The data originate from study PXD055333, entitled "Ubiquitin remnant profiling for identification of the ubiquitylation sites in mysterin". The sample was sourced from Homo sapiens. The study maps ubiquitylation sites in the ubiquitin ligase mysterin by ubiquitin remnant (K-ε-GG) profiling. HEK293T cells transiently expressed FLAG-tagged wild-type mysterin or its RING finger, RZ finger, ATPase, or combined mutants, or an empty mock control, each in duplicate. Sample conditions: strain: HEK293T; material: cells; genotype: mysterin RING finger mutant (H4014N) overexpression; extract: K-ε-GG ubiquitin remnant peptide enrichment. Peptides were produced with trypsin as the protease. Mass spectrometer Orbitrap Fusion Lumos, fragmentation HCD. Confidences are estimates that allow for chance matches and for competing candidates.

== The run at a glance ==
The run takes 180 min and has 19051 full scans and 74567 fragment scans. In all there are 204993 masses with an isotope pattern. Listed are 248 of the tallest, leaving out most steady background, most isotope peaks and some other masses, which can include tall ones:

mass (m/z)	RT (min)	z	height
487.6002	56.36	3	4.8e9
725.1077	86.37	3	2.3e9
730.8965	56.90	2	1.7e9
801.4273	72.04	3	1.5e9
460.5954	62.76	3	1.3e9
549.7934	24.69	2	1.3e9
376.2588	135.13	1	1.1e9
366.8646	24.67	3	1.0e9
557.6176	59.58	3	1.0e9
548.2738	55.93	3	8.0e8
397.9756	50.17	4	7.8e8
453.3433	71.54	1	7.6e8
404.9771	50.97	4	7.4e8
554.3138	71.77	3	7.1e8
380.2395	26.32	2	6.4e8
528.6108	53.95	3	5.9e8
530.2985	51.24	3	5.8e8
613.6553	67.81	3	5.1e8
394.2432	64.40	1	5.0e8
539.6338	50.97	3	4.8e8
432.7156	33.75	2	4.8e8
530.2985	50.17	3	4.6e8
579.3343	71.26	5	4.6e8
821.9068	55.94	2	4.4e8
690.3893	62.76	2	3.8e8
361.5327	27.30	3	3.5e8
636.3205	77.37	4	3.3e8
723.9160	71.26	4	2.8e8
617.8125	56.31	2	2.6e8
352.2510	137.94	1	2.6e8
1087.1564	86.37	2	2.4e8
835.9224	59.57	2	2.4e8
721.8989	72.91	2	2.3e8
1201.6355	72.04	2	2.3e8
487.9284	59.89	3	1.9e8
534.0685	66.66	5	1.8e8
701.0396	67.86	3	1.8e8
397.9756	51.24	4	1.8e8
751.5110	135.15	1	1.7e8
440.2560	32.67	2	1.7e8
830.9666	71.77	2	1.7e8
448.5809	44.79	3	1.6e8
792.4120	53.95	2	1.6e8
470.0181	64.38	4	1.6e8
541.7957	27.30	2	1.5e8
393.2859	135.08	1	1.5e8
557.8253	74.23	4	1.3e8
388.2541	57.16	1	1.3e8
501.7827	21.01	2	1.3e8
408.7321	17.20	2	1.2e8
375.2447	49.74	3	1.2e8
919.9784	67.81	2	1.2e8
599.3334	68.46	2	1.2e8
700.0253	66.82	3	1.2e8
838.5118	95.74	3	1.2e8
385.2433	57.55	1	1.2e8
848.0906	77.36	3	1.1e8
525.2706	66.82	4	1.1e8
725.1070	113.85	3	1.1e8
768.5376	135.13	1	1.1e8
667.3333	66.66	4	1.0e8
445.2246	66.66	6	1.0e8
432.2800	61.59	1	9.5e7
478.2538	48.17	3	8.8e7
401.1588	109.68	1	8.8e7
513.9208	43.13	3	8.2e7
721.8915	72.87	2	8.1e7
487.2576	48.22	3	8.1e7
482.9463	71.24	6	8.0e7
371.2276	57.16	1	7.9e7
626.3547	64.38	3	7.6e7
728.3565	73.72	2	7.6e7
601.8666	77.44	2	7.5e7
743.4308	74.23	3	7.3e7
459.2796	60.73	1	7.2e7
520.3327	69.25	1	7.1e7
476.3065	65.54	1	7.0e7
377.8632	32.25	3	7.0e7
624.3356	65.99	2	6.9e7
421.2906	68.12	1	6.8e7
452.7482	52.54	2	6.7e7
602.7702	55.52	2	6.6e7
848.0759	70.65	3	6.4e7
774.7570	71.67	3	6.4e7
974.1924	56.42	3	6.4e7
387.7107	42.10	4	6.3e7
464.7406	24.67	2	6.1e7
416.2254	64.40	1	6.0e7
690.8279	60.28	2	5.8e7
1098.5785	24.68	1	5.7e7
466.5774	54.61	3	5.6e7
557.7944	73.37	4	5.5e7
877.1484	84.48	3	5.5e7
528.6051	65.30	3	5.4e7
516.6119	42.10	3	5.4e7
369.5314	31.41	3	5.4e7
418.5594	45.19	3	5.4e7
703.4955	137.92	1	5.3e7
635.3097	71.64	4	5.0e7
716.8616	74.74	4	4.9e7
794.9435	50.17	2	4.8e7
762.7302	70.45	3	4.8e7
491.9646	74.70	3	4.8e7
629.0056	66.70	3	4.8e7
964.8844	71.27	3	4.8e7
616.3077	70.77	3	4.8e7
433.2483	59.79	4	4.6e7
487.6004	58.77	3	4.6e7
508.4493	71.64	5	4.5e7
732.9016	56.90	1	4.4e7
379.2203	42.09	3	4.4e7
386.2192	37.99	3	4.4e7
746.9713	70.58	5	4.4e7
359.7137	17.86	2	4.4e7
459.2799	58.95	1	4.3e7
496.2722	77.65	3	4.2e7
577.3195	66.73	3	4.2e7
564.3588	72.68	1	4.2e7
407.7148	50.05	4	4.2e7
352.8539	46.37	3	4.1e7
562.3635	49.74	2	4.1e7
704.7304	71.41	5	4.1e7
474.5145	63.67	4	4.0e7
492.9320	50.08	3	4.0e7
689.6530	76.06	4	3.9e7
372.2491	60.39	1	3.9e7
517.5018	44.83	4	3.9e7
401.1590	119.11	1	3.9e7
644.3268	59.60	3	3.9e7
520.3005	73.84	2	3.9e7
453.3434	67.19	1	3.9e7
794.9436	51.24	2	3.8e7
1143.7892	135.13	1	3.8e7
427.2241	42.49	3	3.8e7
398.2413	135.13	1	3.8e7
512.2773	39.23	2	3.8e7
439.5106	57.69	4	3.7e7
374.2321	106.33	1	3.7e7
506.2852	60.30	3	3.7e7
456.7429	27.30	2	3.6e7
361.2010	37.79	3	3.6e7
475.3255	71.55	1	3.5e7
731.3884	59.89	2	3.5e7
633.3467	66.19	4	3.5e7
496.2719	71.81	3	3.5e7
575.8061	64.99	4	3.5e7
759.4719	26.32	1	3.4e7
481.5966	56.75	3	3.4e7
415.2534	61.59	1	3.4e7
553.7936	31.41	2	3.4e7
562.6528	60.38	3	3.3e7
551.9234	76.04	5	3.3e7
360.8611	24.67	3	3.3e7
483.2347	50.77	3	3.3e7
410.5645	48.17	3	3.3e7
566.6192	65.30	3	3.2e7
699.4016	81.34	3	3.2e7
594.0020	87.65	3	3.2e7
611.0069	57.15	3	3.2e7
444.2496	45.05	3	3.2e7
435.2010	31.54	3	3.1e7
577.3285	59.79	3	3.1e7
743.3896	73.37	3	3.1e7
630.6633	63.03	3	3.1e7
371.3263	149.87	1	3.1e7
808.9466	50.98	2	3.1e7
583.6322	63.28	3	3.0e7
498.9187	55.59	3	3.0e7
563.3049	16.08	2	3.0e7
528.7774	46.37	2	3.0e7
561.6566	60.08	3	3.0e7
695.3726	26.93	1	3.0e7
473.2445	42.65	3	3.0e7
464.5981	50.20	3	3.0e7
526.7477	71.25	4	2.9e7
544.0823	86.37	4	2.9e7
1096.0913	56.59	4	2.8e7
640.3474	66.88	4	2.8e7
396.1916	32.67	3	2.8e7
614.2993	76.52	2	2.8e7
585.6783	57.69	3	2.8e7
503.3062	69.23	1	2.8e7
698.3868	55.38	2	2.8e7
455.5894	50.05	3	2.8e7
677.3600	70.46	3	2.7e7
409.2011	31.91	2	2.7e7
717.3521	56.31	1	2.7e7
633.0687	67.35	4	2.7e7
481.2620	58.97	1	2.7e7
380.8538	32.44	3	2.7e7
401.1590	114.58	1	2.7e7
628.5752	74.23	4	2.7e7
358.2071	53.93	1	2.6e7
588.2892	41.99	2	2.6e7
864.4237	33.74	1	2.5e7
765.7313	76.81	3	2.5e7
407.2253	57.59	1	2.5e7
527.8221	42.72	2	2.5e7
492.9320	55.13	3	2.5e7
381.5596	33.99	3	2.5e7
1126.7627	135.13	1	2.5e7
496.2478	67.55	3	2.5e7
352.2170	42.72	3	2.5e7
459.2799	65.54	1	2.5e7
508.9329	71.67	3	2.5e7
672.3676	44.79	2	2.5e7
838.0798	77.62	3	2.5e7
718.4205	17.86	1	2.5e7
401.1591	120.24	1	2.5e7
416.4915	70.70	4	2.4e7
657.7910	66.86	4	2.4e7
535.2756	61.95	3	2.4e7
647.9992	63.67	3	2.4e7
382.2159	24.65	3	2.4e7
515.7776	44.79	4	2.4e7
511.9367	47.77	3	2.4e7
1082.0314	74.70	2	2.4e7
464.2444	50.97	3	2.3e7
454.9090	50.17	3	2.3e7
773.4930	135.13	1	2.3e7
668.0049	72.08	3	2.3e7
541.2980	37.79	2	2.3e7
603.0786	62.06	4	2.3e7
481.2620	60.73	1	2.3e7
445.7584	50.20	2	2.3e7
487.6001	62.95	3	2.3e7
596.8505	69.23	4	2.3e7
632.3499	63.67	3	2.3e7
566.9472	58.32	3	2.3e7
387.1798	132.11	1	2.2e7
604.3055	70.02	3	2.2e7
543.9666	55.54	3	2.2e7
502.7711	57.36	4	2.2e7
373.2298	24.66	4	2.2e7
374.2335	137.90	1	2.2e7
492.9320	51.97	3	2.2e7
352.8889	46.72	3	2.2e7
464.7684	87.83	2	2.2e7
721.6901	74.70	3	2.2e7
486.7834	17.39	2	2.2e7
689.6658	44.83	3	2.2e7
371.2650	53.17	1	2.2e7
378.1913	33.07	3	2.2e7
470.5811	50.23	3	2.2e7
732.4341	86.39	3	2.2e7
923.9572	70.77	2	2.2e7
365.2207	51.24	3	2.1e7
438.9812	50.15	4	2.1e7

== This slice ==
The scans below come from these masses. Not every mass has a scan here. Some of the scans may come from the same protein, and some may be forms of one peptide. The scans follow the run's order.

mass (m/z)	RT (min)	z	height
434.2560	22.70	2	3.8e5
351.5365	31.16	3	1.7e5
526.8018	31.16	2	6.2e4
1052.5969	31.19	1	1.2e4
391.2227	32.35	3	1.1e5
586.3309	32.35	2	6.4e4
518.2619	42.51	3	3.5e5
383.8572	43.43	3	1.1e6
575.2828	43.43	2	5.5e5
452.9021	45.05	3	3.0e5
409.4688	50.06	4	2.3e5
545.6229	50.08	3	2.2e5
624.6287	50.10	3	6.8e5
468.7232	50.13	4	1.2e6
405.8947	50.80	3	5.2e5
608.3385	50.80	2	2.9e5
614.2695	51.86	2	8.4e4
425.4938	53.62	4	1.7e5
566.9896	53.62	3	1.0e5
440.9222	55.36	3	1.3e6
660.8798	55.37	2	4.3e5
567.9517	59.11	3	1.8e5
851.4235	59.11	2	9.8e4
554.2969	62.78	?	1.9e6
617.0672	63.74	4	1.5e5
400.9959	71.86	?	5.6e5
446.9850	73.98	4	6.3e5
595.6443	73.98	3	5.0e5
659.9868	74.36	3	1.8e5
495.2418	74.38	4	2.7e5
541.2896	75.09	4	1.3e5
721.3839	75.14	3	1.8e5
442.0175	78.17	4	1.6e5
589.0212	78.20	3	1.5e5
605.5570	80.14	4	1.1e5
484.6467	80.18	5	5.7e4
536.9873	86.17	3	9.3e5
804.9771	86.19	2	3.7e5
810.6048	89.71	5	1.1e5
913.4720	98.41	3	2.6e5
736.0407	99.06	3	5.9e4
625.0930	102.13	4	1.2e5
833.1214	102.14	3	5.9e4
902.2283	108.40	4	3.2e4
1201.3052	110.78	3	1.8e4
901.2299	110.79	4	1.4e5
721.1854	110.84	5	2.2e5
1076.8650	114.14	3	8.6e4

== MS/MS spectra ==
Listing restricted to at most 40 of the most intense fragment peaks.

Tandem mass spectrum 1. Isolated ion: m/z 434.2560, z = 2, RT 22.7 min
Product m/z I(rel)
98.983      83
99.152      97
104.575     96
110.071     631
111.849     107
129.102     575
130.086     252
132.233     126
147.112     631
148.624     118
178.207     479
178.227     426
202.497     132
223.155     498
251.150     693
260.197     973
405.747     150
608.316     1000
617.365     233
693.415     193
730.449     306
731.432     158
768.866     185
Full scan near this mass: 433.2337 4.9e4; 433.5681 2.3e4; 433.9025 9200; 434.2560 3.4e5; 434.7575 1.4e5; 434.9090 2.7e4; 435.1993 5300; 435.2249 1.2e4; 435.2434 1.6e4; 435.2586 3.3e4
Ranking:
1) HIAQTGLK (0.75)
From: Golgi apparatus membrane protein TVP23 homolog C (TVP23C, Q96ET8), if the peptide is right
Peaks accounted for: 608.32 = b6 | 260.20 = y2 | 251.15 = b2 | 110.07 = immonium H | 147.11 = y1 | 129.10 = y1-H2O | 223.16 = a2 | 730.45 = y7 | 130.09 = y1-NH3 | 617.37 = y6

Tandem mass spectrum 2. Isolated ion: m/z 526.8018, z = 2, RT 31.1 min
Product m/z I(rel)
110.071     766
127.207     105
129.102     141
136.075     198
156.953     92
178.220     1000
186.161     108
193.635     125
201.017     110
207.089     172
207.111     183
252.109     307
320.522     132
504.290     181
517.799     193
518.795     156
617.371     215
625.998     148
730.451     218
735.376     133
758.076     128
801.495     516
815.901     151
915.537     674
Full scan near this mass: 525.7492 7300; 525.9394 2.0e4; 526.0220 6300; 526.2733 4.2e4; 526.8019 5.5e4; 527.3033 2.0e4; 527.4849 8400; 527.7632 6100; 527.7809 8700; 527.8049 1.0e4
Ranking:
1) HNALLSK[GG]R (0.99)
From: Transmembrane protein 192 (TMEM192, Q8IY95)
Peaks accounted for: 110.07 = immonium H | 915.54 = y7 | 801.50 = y6 | 252.11 = b2 | 730.45 = y5 | 617.37 = y4 | 517.80 = parent-H2O 2+ | 504.29 = y3

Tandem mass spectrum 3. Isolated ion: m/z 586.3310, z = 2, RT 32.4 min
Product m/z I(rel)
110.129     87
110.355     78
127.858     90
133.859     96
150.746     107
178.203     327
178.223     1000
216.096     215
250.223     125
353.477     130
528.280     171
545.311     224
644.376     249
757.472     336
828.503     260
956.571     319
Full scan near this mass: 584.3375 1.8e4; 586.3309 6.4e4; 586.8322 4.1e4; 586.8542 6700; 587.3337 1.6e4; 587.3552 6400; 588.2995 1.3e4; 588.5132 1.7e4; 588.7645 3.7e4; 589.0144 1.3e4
Ranking:
1) SQQALVQK[GG]R (0.99)
From: ATP synthase peripheral stalk subunit b, mitochondrial (ATP5PB, P24539)
Peaks accounted for: 757.47 = y5 | 956.57 = y7 | 828.50 = y6 | 644.38 = y4 | 545.31 = y3 | 216.10 = b2 | 528.28 = b5

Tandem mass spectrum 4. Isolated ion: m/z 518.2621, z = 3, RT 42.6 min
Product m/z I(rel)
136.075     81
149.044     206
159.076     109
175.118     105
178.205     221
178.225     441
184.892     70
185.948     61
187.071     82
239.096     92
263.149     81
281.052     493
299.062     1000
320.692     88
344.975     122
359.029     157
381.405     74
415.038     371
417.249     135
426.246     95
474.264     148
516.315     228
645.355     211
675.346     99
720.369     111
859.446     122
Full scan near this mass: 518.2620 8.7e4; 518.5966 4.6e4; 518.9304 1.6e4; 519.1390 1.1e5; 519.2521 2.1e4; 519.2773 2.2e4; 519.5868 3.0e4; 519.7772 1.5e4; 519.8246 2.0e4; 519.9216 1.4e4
Ranking:
1) DAQK[GG]HDVEVLER (0.99)
From: Aspartate beta-hydroxylase domain-containing protein 2 (ASPHD2, Q6ICH7)
Peaks accounted for: 516.32 = y4 | 645.36 = y5 | 417.25 = y3 | 859.45 = y7 | 159.08 = a2 | 175.12 = y1 | 675.35 = y10-NH3 2+ | 187.07 = b2

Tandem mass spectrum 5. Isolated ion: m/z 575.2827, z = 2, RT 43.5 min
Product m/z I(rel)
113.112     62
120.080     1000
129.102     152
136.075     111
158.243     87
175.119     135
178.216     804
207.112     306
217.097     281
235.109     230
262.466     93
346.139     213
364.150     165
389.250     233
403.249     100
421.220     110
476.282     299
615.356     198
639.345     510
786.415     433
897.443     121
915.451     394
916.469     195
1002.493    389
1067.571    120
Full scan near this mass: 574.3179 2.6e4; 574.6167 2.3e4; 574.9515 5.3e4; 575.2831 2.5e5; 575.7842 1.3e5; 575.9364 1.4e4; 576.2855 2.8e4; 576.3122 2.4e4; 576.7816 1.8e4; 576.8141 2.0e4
Ranking:
1) FSEFYSK[GG]K (0.95)
From: Ubiquitin-like domain-containing CTD phosphatase 1 (UBLCP1, Q8WVY7)
Peaks accounted for: 120.08 = immonium F | 639.35 = y4 | 786.42 = y5 | 915.45 = y6 | 1002.49 = y7 | 207.11 = a2 | 476.28 = y3 | 217.10 = b2-H2O | 389.25 = y2 | 235.11 = b2 | 346.14 = b3-H2O | 364.15 = b3 | 129.10 = y1-H2O | 897.44 = y6-H2O | 136.08 = immonium Y

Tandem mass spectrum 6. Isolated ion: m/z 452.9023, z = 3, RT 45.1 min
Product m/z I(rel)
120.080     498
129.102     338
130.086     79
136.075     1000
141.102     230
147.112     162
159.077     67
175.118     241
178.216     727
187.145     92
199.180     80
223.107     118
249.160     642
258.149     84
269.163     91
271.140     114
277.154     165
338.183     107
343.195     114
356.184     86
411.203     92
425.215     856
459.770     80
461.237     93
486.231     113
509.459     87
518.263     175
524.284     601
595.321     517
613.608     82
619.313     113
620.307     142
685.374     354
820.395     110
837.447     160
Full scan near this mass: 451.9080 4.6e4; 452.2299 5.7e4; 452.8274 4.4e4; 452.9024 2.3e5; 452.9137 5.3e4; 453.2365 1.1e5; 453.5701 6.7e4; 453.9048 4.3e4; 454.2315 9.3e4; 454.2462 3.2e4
Ranking:
1) YLNEK[GG]AVSYR (0.99)
From: Phosphatidylinositol-binding clathrin assembly protein (PICALM, Q13492)
Peaks accounted for: 136.08 = immonium Y | 425.22 = y3 | 249.16 = a2 | 524.28 = y4 | 595.32 = y5 | 175.12 = y1 | 277.15 = b2 | 837.45 = y6 | 486.23 = int(NEK[GG]) | 338.18 = y2

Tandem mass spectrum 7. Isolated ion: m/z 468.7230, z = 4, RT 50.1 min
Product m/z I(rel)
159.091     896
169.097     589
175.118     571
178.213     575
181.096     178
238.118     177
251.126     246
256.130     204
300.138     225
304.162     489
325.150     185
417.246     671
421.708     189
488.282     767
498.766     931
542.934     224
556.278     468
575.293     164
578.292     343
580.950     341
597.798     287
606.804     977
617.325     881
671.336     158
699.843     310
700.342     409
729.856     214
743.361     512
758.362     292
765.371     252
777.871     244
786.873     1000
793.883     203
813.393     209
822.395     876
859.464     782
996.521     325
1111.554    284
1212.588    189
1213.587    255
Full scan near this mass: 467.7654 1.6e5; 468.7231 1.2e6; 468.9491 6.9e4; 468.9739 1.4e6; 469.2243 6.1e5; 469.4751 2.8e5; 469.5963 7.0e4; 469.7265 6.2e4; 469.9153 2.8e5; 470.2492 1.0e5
Ranking:
1) MPASSWTDHK[GG]EALER (0.99)
From: Cortexin-1 (CTXN1, P60606)
Peaks accounted for: 786.87 = y12 2+ | 606.80 = y9 2+ | 498.77 = y7 2+ | 159.09 = immonium W | 617.33 = y5 | 822.40 = y13 2+ | 859.46 = y6 | 488.28 = y4 | 417.25 = y3 | 169.10 = int(PA) | 175.12 = y1 | 743.36 = y11 2+ | 304.16 = y2 | 556.28 = y8 2+ | 700.34 = y10 2+ M+1 | 580.95 = y14 3+ | 996.52 = y7 | 699.84 = y10 2+ | 597.80 = y9-H2O 2+ | 1111.55 = y8 | 1213.59 = y9 M+1 | 777.87 = y12-H2O 2+ | 300.14 = b3 | 813.39 = y13-H2O 2+ | 256.13 = int(PAS) | 1212.59 = y9 | 238.12 = int(PAS-H2O)

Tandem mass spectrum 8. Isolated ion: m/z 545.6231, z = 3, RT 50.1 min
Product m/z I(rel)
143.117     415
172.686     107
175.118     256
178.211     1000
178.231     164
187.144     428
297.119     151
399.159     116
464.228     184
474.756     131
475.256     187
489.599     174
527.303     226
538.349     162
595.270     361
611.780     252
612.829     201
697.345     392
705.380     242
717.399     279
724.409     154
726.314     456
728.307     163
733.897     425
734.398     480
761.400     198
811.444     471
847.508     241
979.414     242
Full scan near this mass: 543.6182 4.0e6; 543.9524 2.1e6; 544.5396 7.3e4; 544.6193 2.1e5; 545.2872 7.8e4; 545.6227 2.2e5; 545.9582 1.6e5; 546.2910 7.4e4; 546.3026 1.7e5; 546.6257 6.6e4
Ranking:
1) LKPNTK[GG]IMMMGTR (0.90)
2) LK[GG]PNTKIMMMGTR (0.05)
Localization is not certain.
From: Ubiquitin-like domain-containing CTD phosphatase 1 (UBLCP1, Q8WVY7)
Fragments explained for the first candidate: 726.31 = y6 | 697.35 = y11 2+ | 595.27 = y5 | 175.12 = y1 | 761.40 = y12 2+ | 464.23 = y4

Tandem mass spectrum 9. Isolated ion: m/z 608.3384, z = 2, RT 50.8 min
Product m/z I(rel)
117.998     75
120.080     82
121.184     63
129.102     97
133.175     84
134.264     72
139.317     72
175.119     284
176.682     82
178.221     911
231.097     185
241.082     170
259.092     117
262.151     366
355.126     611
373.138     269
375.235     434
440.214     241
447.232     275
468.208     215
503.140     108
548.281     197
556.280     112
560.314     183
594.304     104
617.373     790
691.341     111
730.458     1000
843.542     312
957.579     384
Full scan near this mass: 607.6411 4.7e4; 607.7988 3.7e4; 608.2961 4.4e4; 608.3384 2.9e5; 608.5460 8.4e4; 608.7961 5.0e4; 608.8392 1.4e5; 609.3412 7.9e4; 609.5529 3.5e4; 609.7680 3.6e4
Ranking:
1) EENLLK[GG]ISR (0.99)
From: Ubiquitin-like domain-containing CTD phosphatase 1 (UBLCP1, Q8WVY7)
Peaks accounted for: 730.46 = y5 | 617.37 = y4 | 355.13 = b3-H2O | 375.24 = y3 | 957.58 = y7 | 262.15 = y2 | 843.54 = y6 | 175.12 = y1 | 373.14 = b3 | 468.21 = b4-H2O | 231.10 = a2 | 241.08 = b2-H2O | 259.09 = b2

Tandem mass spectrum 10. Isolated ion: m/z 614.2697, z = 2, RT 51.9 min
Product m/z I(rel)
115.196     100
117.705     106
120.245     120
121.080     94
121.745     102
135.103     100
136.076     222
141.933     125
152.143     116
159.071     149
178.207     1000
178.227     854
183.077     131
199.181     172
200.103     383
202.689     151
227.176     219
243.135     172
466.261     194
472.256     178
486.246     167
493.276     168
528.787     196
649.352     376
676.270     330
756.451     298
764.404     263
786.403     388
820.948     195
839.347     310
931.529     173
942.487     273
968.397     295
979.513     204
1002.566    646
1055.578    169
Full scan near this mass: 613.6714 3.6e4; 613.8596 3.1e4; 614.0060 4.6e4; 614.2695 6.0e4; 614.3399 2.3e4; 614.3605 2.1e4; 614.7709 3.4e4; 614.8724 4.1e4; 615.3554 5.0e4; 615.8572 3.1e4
Ranking: no peptide assigned

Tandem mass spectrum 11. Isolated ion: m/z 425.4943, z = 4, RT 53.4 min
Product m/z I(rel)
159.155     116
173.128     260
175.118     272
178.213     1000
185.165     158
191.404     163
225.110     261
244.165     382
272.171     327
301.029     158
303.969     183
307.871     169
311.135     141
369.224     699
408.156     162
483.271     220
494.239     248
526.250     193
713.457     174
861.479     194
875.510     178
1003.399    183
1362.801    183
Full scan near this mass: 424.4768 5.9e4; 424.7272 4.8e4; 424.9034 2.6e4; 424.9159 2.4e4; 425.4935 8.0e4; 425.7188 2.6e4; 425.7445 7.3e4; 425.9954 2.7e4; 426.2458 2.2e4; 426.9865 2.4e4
Ranking:
1) VKEYK[GG]VEILNPPR (0.50)
2) VK[GG]EYKVEILNPPR (0.40)
Localization is not certain.
From: Ubiquitin-like domain-containing CTD phosphatase 1 (UBLCP1, Q8WVY7)
Fragments explained for the first candidate: 369.22 = y3 | 272.17 = y2 | 175.12 = y1 | 483.27 = y4 | 861.48 = b6

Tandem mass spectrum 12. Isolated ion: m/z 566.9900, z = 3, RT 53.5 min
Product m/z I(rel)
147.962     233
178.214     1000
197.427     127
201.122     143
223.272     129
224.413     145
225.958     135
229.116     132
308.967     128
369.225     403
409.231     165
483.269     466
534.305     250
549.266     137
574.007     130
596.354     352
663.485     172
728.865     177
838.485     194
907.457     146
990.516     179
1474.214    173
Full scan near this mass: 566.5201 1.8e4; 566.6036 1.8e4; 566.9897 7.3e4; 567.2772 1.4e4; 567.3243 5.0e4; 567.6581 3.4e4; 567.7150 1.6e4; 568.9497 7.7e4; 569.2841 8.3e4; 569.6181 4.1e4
Ranking:
1) VKEYK[GG]VEILNPPR (0.50)
2) VK[GG]EYKVEILNPPR (0.40)
Localization is not certain.
From: Ubiquitin-like domain-containing CTD phosphatase 1 (UBLCP1, Q8WVY7)
Fragments explained for the first candidate: 483.27 = y4 | 369.23 = y3 | 596.35 = y5 | 838.49 = y7

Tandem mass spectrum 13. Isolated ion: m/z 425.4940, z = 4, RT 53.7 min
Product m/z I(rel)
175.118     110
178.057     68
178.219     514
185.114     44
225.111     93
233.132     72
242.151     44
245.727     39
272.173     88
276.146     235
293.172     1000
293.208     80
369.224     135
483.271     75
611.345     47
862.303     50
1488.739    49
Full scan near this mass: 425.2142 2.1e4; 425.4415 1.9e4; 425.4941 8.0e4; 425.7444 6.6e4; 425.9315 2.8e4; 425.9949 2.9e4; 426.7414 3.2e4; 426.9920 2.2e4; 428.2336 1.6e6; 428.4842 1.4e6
Ranking:
1) VK[GG]EYKVEILNPPR (0.45)
2) VKEYK[GG]VEILNPPR (0.45)
Localization is not certain.
From: Ubiquitin-like domain-containing CTD phosphatase 1 (UBLCP1, Q8WVY7)
Fragments explained for the first candidate: 369.22 = y3 | 175.12 = y1 | 272.17 = y2 | 483.27 = y4 | 185.11 = y3 2+

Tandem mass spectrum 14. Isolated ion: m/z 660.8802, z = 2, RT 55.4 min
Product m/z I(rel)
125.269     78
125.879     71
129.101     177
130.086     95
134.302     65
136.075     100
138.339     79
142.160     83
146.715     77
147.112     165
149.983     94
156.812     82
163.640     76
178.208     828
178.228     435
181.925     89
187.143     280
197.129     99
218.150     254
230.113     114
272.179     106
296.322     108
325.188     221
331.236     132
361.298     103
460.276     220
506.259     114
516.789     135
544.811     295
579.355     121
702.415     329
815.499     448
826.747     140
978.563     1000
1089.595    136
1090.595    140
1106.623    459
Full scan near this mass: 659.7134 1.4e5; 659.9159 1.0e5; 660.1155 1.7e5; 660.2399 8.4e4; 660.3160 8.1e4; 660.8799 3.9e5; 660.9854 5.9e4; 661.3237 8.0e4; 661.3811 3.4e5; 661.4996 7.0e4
Ranking:
1) LTQYLK[GG]EIAK (0.99)
From: Ubiquitin-like domain-containing CTD phosphatase 1 (UBLCP1, Q8WVY7)
Peaks accounted for: 978.56 = y7 | 1106.62 = y8 | 815.50 = y6 | 702.42 = y5 | 544.81 = y8-H2O 2+ | 187.14 = a2 | 218.15 = y2 | 325.19 = b3-H2O | 460.28 = y4 | 129.10 = y1-H2O | 147.11 = y1 | 1090.60 = y8-NH3 M+1 | 1089.60 = y8-NH3 | 331.24 = y3 | 506.26 = b4 | 230.11 = int(TQ) | 136.08 = immonium Y | 197.13 = b2-H2O | 130.09 = y1-NH3

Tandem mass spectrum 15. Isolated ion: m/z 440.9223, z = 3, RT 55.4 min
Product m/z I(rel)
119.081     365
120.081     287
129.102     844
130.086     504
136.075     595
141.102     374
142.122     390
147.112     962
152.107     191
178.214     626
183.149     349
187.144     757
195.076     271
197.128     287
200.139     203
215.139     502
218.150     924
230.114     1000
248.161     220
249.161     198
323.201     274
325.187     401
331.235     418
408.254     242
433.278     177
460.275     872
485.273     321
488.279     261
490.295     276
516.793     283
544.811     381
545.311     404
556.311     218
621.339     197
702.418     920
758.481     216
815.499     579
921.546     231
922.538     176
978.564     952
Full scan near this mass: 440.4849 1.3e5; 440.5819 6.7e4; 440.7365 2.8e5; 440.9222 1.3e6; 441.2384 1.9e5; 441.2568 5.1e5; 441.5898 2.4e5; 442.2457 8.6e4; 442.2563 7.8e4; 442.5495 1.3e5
The same neutral mass as scan 14, in a different charge state and at about the same time. Shared peaks include scan 14's y1, y2, y3, y4, y5, y6 and y7.
Ranking:
1) LTQYLK[GG]EIAK (0.99)
From: Ubiquitin-like domain-containing CTD phosphatase 1 (UBLCP1, Q8WVY7)
Peaks accounted for: 230.11 = int(TQ) | 147.11 = y1 | 978.56 = y7 | 218.15 = y2 | 702.42 = y5 | 460.28 = y4 | 129.10 = y1-H2O | 187.14 = a2 | 136.08 = immonium Y | 815.50 = y6 | 130.09 = y1-NH3 | 215.14 = b2 | 331.24 = y3 | 545.31 = y8-H2O 2+ M+1 | 325.19 = b3-H2O | 544.81 = y8-H2O 2+ | 485.27 = int(LK[GG]E) | 197.13 = b2-H2O | 408.25 = y6 2+ | 556.31 = int(K[GG]EIA) | 200.14 = y2-H2O

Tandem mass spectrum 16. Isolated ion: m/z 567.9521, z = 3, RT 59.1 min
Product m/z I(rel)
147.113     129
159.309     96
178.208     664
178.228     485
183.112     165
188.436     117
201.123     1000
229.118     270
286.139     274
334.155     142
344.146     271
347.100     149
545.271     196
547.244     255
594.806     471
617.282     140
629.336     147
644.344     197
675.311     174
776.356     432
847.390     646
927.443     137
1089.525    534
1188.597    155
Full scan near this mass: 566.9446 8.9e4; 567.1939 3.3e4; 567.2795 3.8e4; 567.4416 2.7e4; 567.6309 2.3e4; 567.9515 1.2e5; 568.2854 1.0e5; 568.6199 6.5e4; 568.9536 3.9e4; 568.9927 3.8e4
Ranking:
1) DLDAVVK[GG]ATQEENR (0.99)
From: Transforming acidic coiled-coil-containing protein 3 (TACC3, Q9Y6A5)
Peaks accounted for: 201.12 = a2 | 847.39 = y7 | 1089.53 = y8 | 594.81 = y9 2+ | 776.36 = y6 | 286.14 = int(DAV) | 344.15 = b3 | 229.12 = b2 | 547.24 = y4 | 644.34 = y10 2+ | 545.27 = y8 2+ | 675.31 = y5 | 1188.60 = y9

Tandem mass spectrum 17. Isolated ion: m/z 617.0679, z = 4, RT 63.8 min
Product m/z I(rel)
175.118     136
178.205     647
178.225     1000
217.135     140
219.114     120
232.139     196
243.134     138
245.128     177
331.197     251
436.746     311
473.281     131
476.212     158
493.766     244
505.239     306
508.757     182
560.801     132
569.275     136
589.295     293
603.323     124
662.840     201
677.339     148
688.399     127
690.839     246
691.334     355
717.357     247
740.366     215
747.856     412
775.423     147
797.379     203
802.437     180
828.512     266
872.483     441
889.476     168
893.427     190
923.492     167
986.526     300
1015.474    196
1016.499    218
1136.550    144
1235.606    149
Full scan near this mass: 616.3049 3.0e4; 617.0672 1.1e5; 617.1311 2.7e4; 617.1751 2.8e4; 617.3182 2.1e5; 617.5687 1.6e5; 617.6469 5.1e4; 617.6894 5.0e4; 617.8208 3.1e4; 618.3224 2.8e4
Ranking:
1) KGFGDPFSGKDPFVPSSAAK[GG]PSK (0.60)
2) KGFGDPFSGK[GG]DPFVPSSAAKPSK (0.20)
Localization is not certain.
From: Epidermal growth factor receptor substrate 15-like 1 (EPS15L1, Q9UBC2)
Fragments explained for the first candidate: 505.24 = b5 | 986.53 = y9 | 331.20 = y3 | 690.84 = b13 2+ | 493.77 = y9 2+ | 740.37 = b14 2+ | 893.43 = b9 | 802.44 = y7 | 889.48 = y8 | 923.49 = y17-H2O 2+ | 1136.55 = b11

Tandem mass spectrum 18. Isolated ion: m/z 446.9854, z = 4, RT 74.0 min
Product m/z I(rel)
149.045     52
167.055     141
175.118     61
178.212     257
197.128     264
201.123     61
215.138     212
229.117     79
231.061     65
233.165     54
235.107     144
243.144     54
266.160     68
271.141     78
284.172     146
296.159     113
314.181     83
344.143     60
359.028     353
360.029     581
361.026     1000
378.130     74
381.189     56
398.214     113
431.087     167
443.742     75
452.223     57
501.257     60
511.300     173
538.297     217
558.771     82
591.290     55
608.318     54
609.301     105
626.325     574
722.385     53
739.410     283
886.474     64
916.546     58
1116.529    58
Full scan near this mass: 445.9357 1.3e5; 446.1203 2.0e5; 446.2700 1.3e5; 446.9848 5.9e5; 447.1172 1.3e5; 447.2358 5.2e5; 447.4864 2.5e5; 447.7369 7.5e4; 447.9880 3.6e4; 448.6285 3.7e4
Ranking:
1) EIAK[GG]LDDFLDLNHK (0.99)
From: Ubiquitin-like domain-containing CTD phosphatase 1 (UBLCP1, Q8WVY7)
Peaks accounted for: 626.33 = y5 | 739.41 = y6 | 538.30 = b4-H2O | 215.14 = a2 | 511.30 = y4 | 284.17 = y2 | 296.16 = y7 3+ | 398.21 = y3 | 609.30 = y5-NH3 | 558.77 = y9 2+ | 443.74 = y7 2+ | 378.13 = int(DDF) | 266.16 = y2-H2O | 886.47 = y7 | 344.14 = int(LDD) | 501.26 = y8 2+ | 1116.53 = y9 | 381.19 = y3-NH3 | 608.32 = y5-H2O | 722.39 = y6-NH3

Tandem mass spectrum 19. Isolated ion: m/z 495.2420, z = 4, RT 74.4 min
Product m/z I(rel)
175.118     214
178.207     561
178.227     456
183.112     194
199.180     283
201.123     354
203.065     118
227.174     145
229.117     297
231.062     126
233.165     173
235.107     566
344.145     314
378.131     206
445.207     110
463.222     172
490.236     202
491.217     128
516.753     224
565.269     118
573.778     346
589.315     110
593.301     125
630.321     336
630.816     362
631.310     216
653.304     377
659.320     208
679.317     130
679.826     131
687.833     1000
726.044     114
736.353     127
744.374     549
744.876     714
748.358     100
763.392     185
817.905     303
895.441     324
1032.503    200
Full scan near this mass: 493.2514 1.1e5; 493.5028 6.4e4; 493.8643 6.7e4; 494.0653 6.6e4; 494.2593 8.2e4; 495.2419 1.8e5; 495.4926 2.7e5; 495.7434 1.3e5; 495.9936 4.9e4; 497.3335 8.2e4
Ranking:
1) LDDFLDLNHK[GG]YWER (0.99)
From: Ubiquitin-like domain-containing CTD phosphatase 1 (UBLCP1, Q8WVY7)
Peaks accounted for: 687.83 = y9 2+ | 744.88 = y10 2+ M+1 | 744.37 = y10 2+ | 653.30 = y4 | 201.12 = a2 | 573.78 = y7 2+ | 630.32 = y8 2+ | 895.44 = y5 | 344.15 = b3 | 817.91 = y11 2+ | 229.12 = b2 | 516.75 = y6 2+ | 175.12 = y1 | 378.13 = int(DDF) | 490.24 = y3 | 1032.50 = y6 | 463.22 = a4 | 679.32 = y9-NH3 2+ | 491.22 = b4 | 736.35 = b11-NH3 2+ | 231.06 = int(DD) | 565.27 = y7-NH3 2+ | 203.07 = int(DD-CO)

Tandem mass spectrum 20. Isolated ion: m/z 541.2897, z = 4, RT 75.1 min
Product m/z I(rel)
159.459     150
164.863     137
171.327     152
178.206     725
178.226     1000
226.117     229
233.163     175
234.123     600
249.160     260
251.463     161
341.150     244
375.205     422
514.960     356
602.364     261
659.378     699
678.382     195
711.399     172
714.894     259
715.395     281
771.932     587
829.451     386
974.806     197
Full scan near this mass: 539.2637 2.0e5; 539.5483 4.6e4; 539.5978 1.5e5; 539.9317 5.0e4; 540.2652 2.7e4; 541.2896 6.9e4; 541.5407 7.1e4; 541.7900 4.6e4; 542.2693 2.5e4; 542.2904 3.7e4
Ranking:
1) NFLMNPQNGLK[GG]IRPFMK (0.85)
From: Ubiquitin-like domain-containing CTD phosphatase 1 (UBLCP1, Q8WVY7)
Peaks accounted for: 659.38 = y10 2+ | 234.12 = a2 | 771.93 = y12 2+ | 375.21 = b3 | 514.96 = y12 3+ | 715.40 = y11-NH3 2+ M+1 | 602.36 = y9 2+ | 714.89 = y11-NH3 2+ | 678.38 = y5

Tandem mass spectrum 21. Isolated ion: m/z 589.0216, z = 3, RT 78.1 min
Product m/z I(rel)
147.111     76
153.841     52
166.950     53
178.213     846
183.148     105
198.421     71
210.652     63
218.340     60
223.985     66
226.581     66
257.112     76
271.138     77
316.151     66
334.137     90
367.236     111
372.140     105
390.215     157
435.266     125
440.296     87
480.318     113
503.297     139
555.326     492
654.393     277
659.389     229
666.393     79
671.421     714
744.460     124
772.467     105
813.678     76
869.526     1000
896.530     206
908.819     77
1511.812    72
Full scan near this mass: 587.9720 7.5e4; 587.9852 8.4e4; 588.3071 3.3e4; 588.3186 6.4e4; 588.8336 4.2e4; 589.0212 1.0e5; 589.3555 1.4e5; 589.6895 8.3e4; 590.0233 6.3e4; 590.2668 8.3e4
Ranking:
1) RGLIDVK[GG]PLGVIWGK (0.99)
From: Ubiquitin-like domain-containing CTD phosphatase 1 (UBLCP1, Q8WVY7)
Peaks accounted for: 869.53 = y8 | 555.33 = b5 | 654.39 = b6 | 659.39 = y6 | 896.53 = b7 | 390.22 = y3 | 503.30 = y4 | 435.27 = y8 2+ | 480.32 = int(PLGVI) | 367.24 = int(PLGV) | 772.47 = y7 | 440.30 = b4 | 666.39 = int(PLGVIW) | 147.11 = y1

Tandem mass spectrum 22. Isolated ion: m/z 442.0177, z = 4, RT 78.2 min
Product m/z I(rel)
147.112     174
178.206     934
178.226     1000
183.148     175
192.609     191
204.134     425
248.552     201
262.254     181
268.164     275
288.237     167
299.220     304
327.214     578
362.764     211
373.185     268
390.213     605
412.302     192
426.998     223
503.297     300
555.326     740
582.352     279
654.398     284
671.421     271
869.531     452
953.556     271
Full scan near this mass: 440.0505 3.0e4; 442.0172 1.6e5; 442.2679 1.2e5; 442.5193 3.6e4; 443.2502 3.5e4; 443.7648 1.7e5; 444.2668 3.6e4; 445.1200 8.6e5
The same neutral mass as scan 21, at another charge and at about the same time. Recurring here: scan 21's b5, b6, y1, y3, y4 and y8.
Ranking:
1) RGLIDVK[GG]PLGVIWGK (0.99)
From: Ubiquitin-like domain-containing CTD phosphatase 1 (UBLCP1, Q8WVY7)
Peaks accounted for: 555.33 = b5 | 390.21 = y3 | 327.21 = b3 | 869.53 = y8 | 204.13 = y2 | 299.22 = a3 | 503.30 = y4 | 654.40 = b6 | 582.35 = b10 2+ | 268.16 = int(PLG) | 373.19 = y3-NH3 | 147.11 = y1

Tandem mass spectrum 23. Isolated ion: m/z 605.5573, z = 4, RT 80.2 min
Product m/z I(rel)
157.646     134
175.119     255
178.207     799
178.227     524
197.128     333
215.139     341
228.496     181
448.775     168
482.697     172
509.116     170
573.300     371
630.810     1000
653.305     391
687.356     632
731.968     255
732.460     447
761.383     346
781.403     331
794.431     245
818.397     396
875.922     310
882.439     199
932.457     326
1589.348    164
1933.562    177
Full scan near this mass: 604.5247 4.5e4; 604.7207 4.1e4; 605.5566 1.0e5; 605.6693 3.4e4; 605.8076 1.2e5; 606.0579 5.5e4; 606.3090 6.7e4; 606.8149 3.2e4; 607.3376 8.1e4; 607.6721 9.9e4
Ranking:
1) EIAK[GG]LDDFLDLNHKYWER (0.99)
From: Ubiquitin-like domain-containing CTD phosphatase 1 (UBLCP1, Q8WVY7)
Peaks accounted for: 630.81 = y9 2+ | 687.36 = y10 2+ | 818.40 = y12 2+ | 653.31 = y4 | 573.30 = y8 2+ | 215.14 = a2 | 781.40 = y5 | 932.46 = y14 2+ | 875.92 = y13 2+ | 175.12 = y1

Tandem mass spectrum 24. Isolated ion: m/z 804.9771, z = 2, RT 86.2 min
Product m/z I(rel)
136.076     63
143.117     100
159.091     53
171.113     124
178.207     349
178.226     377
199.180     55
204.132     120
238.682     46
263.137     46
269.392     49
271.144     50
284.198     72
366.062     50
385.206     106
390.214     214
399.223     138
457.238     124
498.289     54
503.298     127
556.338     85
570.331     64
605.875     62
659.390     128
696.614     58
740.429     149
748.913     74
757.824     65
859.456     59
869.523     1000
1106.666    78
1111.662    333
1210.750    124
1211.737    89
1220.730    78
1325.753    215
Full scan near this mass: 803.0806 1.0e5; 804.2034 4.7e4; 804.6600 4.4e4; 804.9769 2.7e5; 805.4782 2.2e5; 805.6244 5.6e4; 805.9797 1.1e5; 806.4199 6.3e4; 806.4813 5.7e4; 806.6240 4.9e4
Compared with scan 22, this peptide measures about 156.10 Da lighter. The peaks in common include that scan's y2, y3, y4 and y8. Shifted by that mass: that scan's b3 to 171.11 (b2 here), b5 to 399.22 (b4 here), b6 to 498.29 (b5 here).
Ranking:
1) GLIDVK[GG]PLGVIWGK (0.99)
From: Ubiquitin-like domain-containing CTD phosphatase 1 (UBLCP1, Q8WVY7)
Peaks accounted for: 869.52 = y8 | 1111.66 = y9 | 1325.75 = y11 | 390.21 = y3 | 740.43 = b6 | 399.22 = b4 | 659.39 = y6 | 503.30 = y4 | 457.24 = int(DVK[GG]) | 1210.75 = y10 | 171.11 = b2 | 204.13 = y2 | 143.12 = a2 | 556.34 = y9 2+ | 1106.67 = b10 | 284.20 = b3 | 605.88 = y10 2+ | 498.29 = b5 | 159.09 = immonium W

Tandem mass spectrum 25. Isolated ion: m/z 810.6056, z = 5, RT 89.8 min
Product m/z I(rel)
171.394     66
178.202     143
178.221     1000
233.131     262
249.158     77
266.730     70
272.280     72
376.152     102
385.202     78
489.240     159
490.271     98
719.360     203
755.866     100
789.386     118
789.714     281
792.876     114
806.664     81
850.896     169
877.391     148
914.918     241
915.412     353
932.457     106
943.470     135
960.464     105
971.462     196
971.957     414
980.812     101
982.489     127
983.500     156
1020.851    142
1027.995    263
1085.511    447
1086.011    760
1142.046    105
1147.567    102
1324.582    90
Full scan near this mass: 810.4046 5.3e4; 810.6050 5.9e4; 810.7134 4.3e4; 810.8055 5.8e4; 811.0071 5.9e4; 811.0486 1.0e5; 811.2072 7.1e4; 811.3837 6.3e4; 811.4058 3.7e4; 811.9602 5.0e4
Ranking: not identified

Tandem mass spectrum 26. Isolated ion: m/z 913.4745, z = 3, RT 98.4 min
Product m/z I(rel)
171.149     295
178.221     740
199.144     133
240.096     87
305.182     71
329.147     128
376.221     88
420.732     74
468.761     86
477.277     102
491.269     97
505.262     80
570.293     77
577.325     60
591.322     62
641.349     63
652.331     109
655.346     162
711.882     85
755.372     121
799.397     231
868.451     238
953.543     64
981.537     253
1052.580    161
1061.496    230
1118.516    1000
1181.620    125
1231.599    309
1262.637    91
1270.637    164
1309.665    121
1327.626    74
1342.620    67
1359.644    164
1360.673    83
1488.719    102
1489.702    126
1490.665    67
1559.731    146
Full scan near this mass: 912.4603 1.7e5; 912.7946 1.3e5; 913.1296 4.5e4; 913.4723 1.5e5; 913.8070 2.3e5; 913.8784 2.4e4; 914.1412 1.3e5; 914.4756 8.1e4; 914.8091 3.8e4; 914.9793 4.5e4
Ranking:
1) VVPTEK[GG]GQLLAEQLGFDFFEASAK (0.99)
From: Ras-related protein Rab-3B (RAB3B, P20337)
Peaks accounted for: 1118.52 = y10 | 1231.60 = y11 | 171.15 = a2 | 799.40 = y7 | 1061.50 = y9 | 1270.64 = y22 2+ | 1359.64 = y12 | 1559.73 = y14 | 199.14 = b2 | 329.15 = int(AEQ) | 755.37 = int(PTEK[GG]GQ) | 652.33 = y6 | 1488.72 = y13 | 376.22 = y4 | 505.26 = y5 | 305.18 = y3 | 1342.62 = y12-NH3

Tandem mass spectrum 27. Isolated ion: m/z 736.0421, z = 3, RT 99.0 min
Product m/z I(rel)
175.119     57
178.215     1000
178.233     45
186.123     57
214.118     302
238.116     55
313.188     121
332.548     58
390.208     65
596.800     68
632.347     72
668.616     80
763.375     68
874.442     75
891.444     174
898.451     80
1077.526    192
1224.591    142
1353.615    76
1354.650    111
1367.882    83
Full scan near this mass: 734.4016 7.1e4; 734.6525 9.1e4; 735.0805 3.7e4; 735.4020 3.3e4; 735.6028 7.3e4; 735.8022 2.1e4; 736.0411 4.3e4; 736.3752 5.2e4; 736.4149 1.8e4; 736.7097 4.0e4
Ranking:
1) VNVVEALQEFWQMK[GG]QSR (0.99)
From: LIX1-like protein (LIX1L, Q8IVB5)
Peaks accounted for: 214.12 = b2 | 1077.53 = y7 | 891.44 = y6 | 1224.59 = y8 | 313.19 = b3 | 632.35 = y4 | 390.21 = y3 | 186.12 = a2 | 175.12 = y1

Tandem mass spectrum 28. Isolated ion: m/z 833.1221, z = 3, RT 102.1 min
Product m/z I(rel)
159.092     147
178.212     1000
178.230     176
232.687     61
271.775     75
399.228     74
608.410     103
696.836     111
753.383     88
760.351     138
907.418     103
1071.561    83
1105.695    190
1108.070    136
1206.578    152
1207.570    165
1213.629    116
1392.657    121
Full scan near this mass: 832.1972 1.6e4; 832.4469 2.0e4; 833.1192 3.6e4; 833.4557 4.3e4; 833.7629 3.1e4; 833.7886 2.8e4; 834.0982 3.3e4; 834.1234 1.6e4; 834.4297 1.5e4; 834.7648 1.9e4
Ranking:
1) GLIDVKPLGVIWGK[GG]FSEFYSK (0.90)
From: Ubiquitin-like domain-containing CTD phosphatase 1 (UBLCP1, Q8WVY7)
Peaks accounted for: 1105.70 = b11 | 1206.58 = y9 | 159.09 = immonium W | 760.35 = y6 | 1392.66 = y10 | 696.84 = y10 2+ | 907.42 = y7 | 753.38 = y11 2+ | 399.23 = b4

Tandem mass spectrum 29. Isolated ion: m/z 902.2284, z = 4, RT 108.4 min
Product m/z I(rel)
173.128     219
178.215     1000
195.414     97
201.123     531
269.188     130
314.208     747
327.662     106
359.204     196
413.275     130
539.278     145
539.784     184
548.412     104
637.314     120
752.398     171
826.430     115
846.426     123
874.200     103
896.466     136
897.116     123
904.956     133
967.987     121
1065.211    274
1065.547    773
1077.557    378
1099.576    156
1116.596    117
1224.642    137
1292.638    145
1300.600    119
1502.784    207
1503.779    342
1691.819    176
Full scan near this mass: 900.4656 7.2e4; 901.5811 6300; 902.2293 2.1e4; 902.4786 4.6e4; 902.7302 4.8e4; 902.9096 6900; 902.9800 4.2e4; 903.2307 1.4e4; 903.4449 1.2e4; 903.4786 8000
Ranking:
1) SLLVPSDFLSVHLSW[Trp->Kynurenin]LSAFPLSQPFSLHHPSR (0.35)
From: Cell cycle and apoptosis regulator protein 2 (CCAR2, Q8N163), if the peptide is right
Peaks accounted for: 1065.55 = y28 3+ M+1 | 314.21 = b3 | 201.12 = b2 | 1077.56 = y9 | 1503.78 = y13 M+1 | 1065.21 = y28 3+ | 173.13 = a2 | 1502.78 = y13 | 359.20 = y3 | 539.78 = y9 2+ M+1 | 1292.64 = y11 | 539.28 = y9 2+ | 1224.64 = y21 2+ | 413.28 = b4

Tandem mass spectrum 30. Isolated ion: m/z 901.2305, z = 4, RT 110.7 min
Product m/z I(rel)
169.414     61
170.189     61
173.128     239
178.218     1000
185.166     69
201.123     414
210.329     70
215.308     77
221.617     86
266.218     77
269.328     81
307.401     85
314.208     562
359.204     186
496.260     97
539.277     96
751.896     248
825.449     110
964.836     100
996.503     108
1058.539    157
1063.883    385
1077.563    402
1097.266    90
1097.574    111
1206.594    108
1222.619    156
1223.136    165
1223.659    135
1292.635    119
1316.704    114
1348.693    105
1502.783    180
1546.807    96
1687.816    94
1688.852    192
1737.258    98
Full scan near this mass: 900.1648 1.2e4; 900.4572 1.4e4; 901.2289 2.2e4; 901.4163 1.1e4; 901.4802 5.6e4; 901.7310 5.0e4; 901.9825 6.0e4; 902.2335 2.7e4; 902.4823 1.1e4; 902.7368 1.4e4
Ranking:
1) SLLVPSDFLSVHLSWLSAFPLSQPFSLHHPSR (0.90)
From: Cell cycle and apoptosis regulator protein 2 (CCAR2, Q8N163)
Peaks accounted for: 314.21 = b3 | 201.12 = b2 | 1077.56 = y9 | 1063.88 = y28 3+ | 751.90 = y13 2+ | 173.13 = a2 | 359.20 = y3 | 1502.78 = y13 | 1222.62 = y21 2+ | 1292.64 = y11 | 1097.57 = y19 2+ | 496.26 = y4 | 1546.81 = y27 2+ | 539.28 = y9 2+

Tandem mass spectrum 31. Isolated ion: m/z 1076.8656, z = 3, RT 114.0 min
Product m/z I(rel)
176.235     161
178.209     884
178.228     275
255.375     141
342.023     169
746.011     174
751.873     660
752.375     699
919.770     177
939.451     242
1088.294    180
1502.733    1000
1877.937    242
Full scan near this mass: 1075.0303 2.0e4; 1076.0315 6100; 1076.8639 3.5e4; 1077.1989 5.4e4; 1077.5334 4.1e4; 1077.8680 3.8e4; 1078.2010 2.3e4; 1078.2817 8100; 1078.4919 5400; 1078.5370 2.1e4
Ranking:
1) DLTKM[Oxidation]GM[Oxidation]IQLQNPSHPTGLLC[Carbamidomethyl]K[GG]ANQMR (0.55)
From: Zinc finger and BTB domain-containing protein 16 (ZBTB16, Q05516), if the peptide is right
Peaks accounted for: 1502.73 = b13 | 752.38 = b13 2+ M+1 | 751.87 = b13 2+

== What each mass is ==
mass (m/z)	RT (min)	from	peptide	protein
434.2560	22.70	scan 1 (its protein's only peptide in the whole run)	HIAQTGLK (uncertain)	TVP23C, if the peptide is right (rests on one peptide)
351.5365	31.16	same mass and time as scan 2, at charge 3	HNALLSK[GG]R	TMEM192
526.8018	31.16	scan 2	HNALLSK[GG]R	TMEM192
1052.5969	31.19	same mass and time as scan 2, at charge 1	HNALLSK[GG]R	TMEM192
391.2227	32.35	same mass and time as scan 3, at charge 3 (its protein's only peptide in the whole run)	SQQALVQK[GG]R	ATP5PB (rests on one peptide)
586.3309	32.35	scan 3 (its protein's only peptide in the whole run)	SQQALVQK[GG]R	ATP5PB (rests on one peptide)
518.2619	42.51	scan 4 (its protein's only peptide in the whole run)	DAQK[GG]HDVEVLER	ASPHD2 (rests on one peptide)
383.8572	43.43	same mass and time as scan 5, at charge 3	FSEFYSK[GG]K	UBLCP1
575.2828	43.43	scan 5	FSEFYSK[GG]K	UBLCP1
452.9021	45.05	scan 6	YLNEK[GG]AVSYR	PICALM
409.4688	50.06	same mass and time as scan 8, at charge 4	LKPNTK[GG]IMMMGTR (site uncertain)	UBLCP1
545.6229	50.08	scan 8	LKPNTK[GG]IMMMGTR (site uncertain)	UBLCP1
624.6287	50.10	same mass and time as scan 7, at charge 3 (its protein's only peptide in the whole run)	MPASSWTDHK[GG]EALER	CTXN1 (rests on one peptide)
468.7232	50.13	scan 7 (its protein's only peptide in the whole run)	MPASSWTDHK[GG]EALER	CTXN1 (rests on one peptide)
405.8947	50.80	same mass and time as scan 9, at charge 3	EENLLK[GG]ISR	UBLCP1
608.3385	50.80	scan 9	EENLLK[GG]ISR	UBLCP1
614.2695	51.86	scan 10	not assigned	-
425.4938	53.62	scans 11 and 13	VKEYK[GG]VEILNPPR (site uncertain)	UBLCP1
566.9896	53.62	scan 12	VKEYK[GG]VEILNPPR (site uncertain)	UBLCP1
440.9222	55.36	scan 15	LTQYLK[GG]EIAK	UBLCP1
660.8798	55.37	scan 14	LTQYLK[GG]EIAK	UBLCP1
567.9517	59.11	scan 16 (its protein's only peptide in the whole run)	DLDAVVK[GG]ATQEENR	TACC3 (rests on one peptide)
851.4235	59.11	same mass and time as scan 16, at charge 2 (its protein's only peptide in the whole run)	DLDAVVK[GG]ATQEENR	TACC3 (rests on one peptide)
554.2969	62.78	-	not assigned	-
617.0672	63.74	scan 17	KGFGDPFSGKDPFVPSSAAK[GG]PSK (site uncertain)	EPS15L1
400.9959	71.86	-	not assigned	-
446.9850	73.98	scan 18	EIAK[GG]LDDFLDLNHK	UBLCP1
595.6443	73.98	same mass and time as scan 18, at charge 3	EIAK[GG]LDDFLDLNHK	UBLCP1
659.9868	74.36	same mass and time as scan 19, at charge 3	LDDFLDLNHK[GG]YWER	UBLCP1
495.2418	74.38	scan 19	LDDFLDLNHK[GG]YWER	UBLCP1
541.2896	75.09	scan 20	NFLMNPQNGLK[GG]IRPFMK	UBLCP1
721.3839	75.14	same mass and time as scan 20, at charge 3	NFLMNPQNGLK[GG]IRPFMK	UBLCP1
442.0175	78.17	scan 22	RGLIDVK[GG]PLGVIWGK	UBLCP1
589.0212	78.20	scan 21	RGLIDVK[GG]PLGVIWGK	UBLCP1
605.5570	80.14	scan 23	EIAK[GG]LDDFLDLNHKYWER	UBLCP1
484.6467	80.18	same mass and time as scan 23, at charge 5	EIAK[GG]LDDFLDLNHKYWER	UBLCP1
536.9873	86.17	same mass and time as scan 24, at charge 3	GLIDVK[GG]PLGVIWGK	UBLCP1
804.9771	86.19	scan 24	GLIDVK[GG]PLGVIWGK	UBLCP1
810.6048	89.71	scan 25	not assigned	-
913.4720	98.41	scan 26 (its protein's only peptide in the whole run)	VVPTEK[GG]GQLLAEQLGFDFFEASAK	RAB3B (rests on one peptide)
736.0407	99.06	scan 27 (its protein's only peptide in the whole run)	VNVVEALQEFWQMK[GG]QSR	LIX1L (rests on one peptide)
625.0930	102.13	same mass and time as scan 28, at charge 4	GLIDVKPLGVIWGK[GG]FSEFYSK	UBLCP1
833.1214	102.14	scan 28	GLIDVKPLGVIWGK[GG]FSEFYSK	UBLCP1
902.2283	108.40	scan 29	SLLVPSDFLSVHLSW[Trp->Kynurenin]LSAFPLSQPFSLHHPSR (only a guess)	CCAR2, if the peptide is right
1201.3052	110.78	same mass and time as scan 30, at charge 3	SLLVPSDFLSVHLSWLSAFPLSQPFSLHHPSR	CCAR2
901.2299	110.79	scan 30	SLLVPSDFLSVHLSWLSAFPLSQPFSLHHPSR	CCAR2
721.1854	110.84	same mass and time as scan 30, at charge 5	SLLVPSDFLSVHLSWLSAFPLSQPFSLHHPSR	CCAR2
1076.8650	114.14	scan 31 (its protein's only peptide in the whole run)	DLTKM[Oxidation]GM[Oxidation]IQLQNPSHPTGLLC[Carbamidomethyl]K[GG]ANQMR (uncertain)	ZBTB16, if the peptide is right (rests on one peptide)

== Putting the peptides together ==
- Scans 5, 8, 9, 11, 12, 13, 14, 15, 18, 19, 20, 21, 22, 23, 24 and 28: 12 peptides of Ubiquitin-like domain-containing CTD phosphatase 1 (UBLCP1, Q8WVY7). These scans cover residues 66-78, 112-120, 122-134, 224-246, 257-273 and 287-310 of its 318 residues.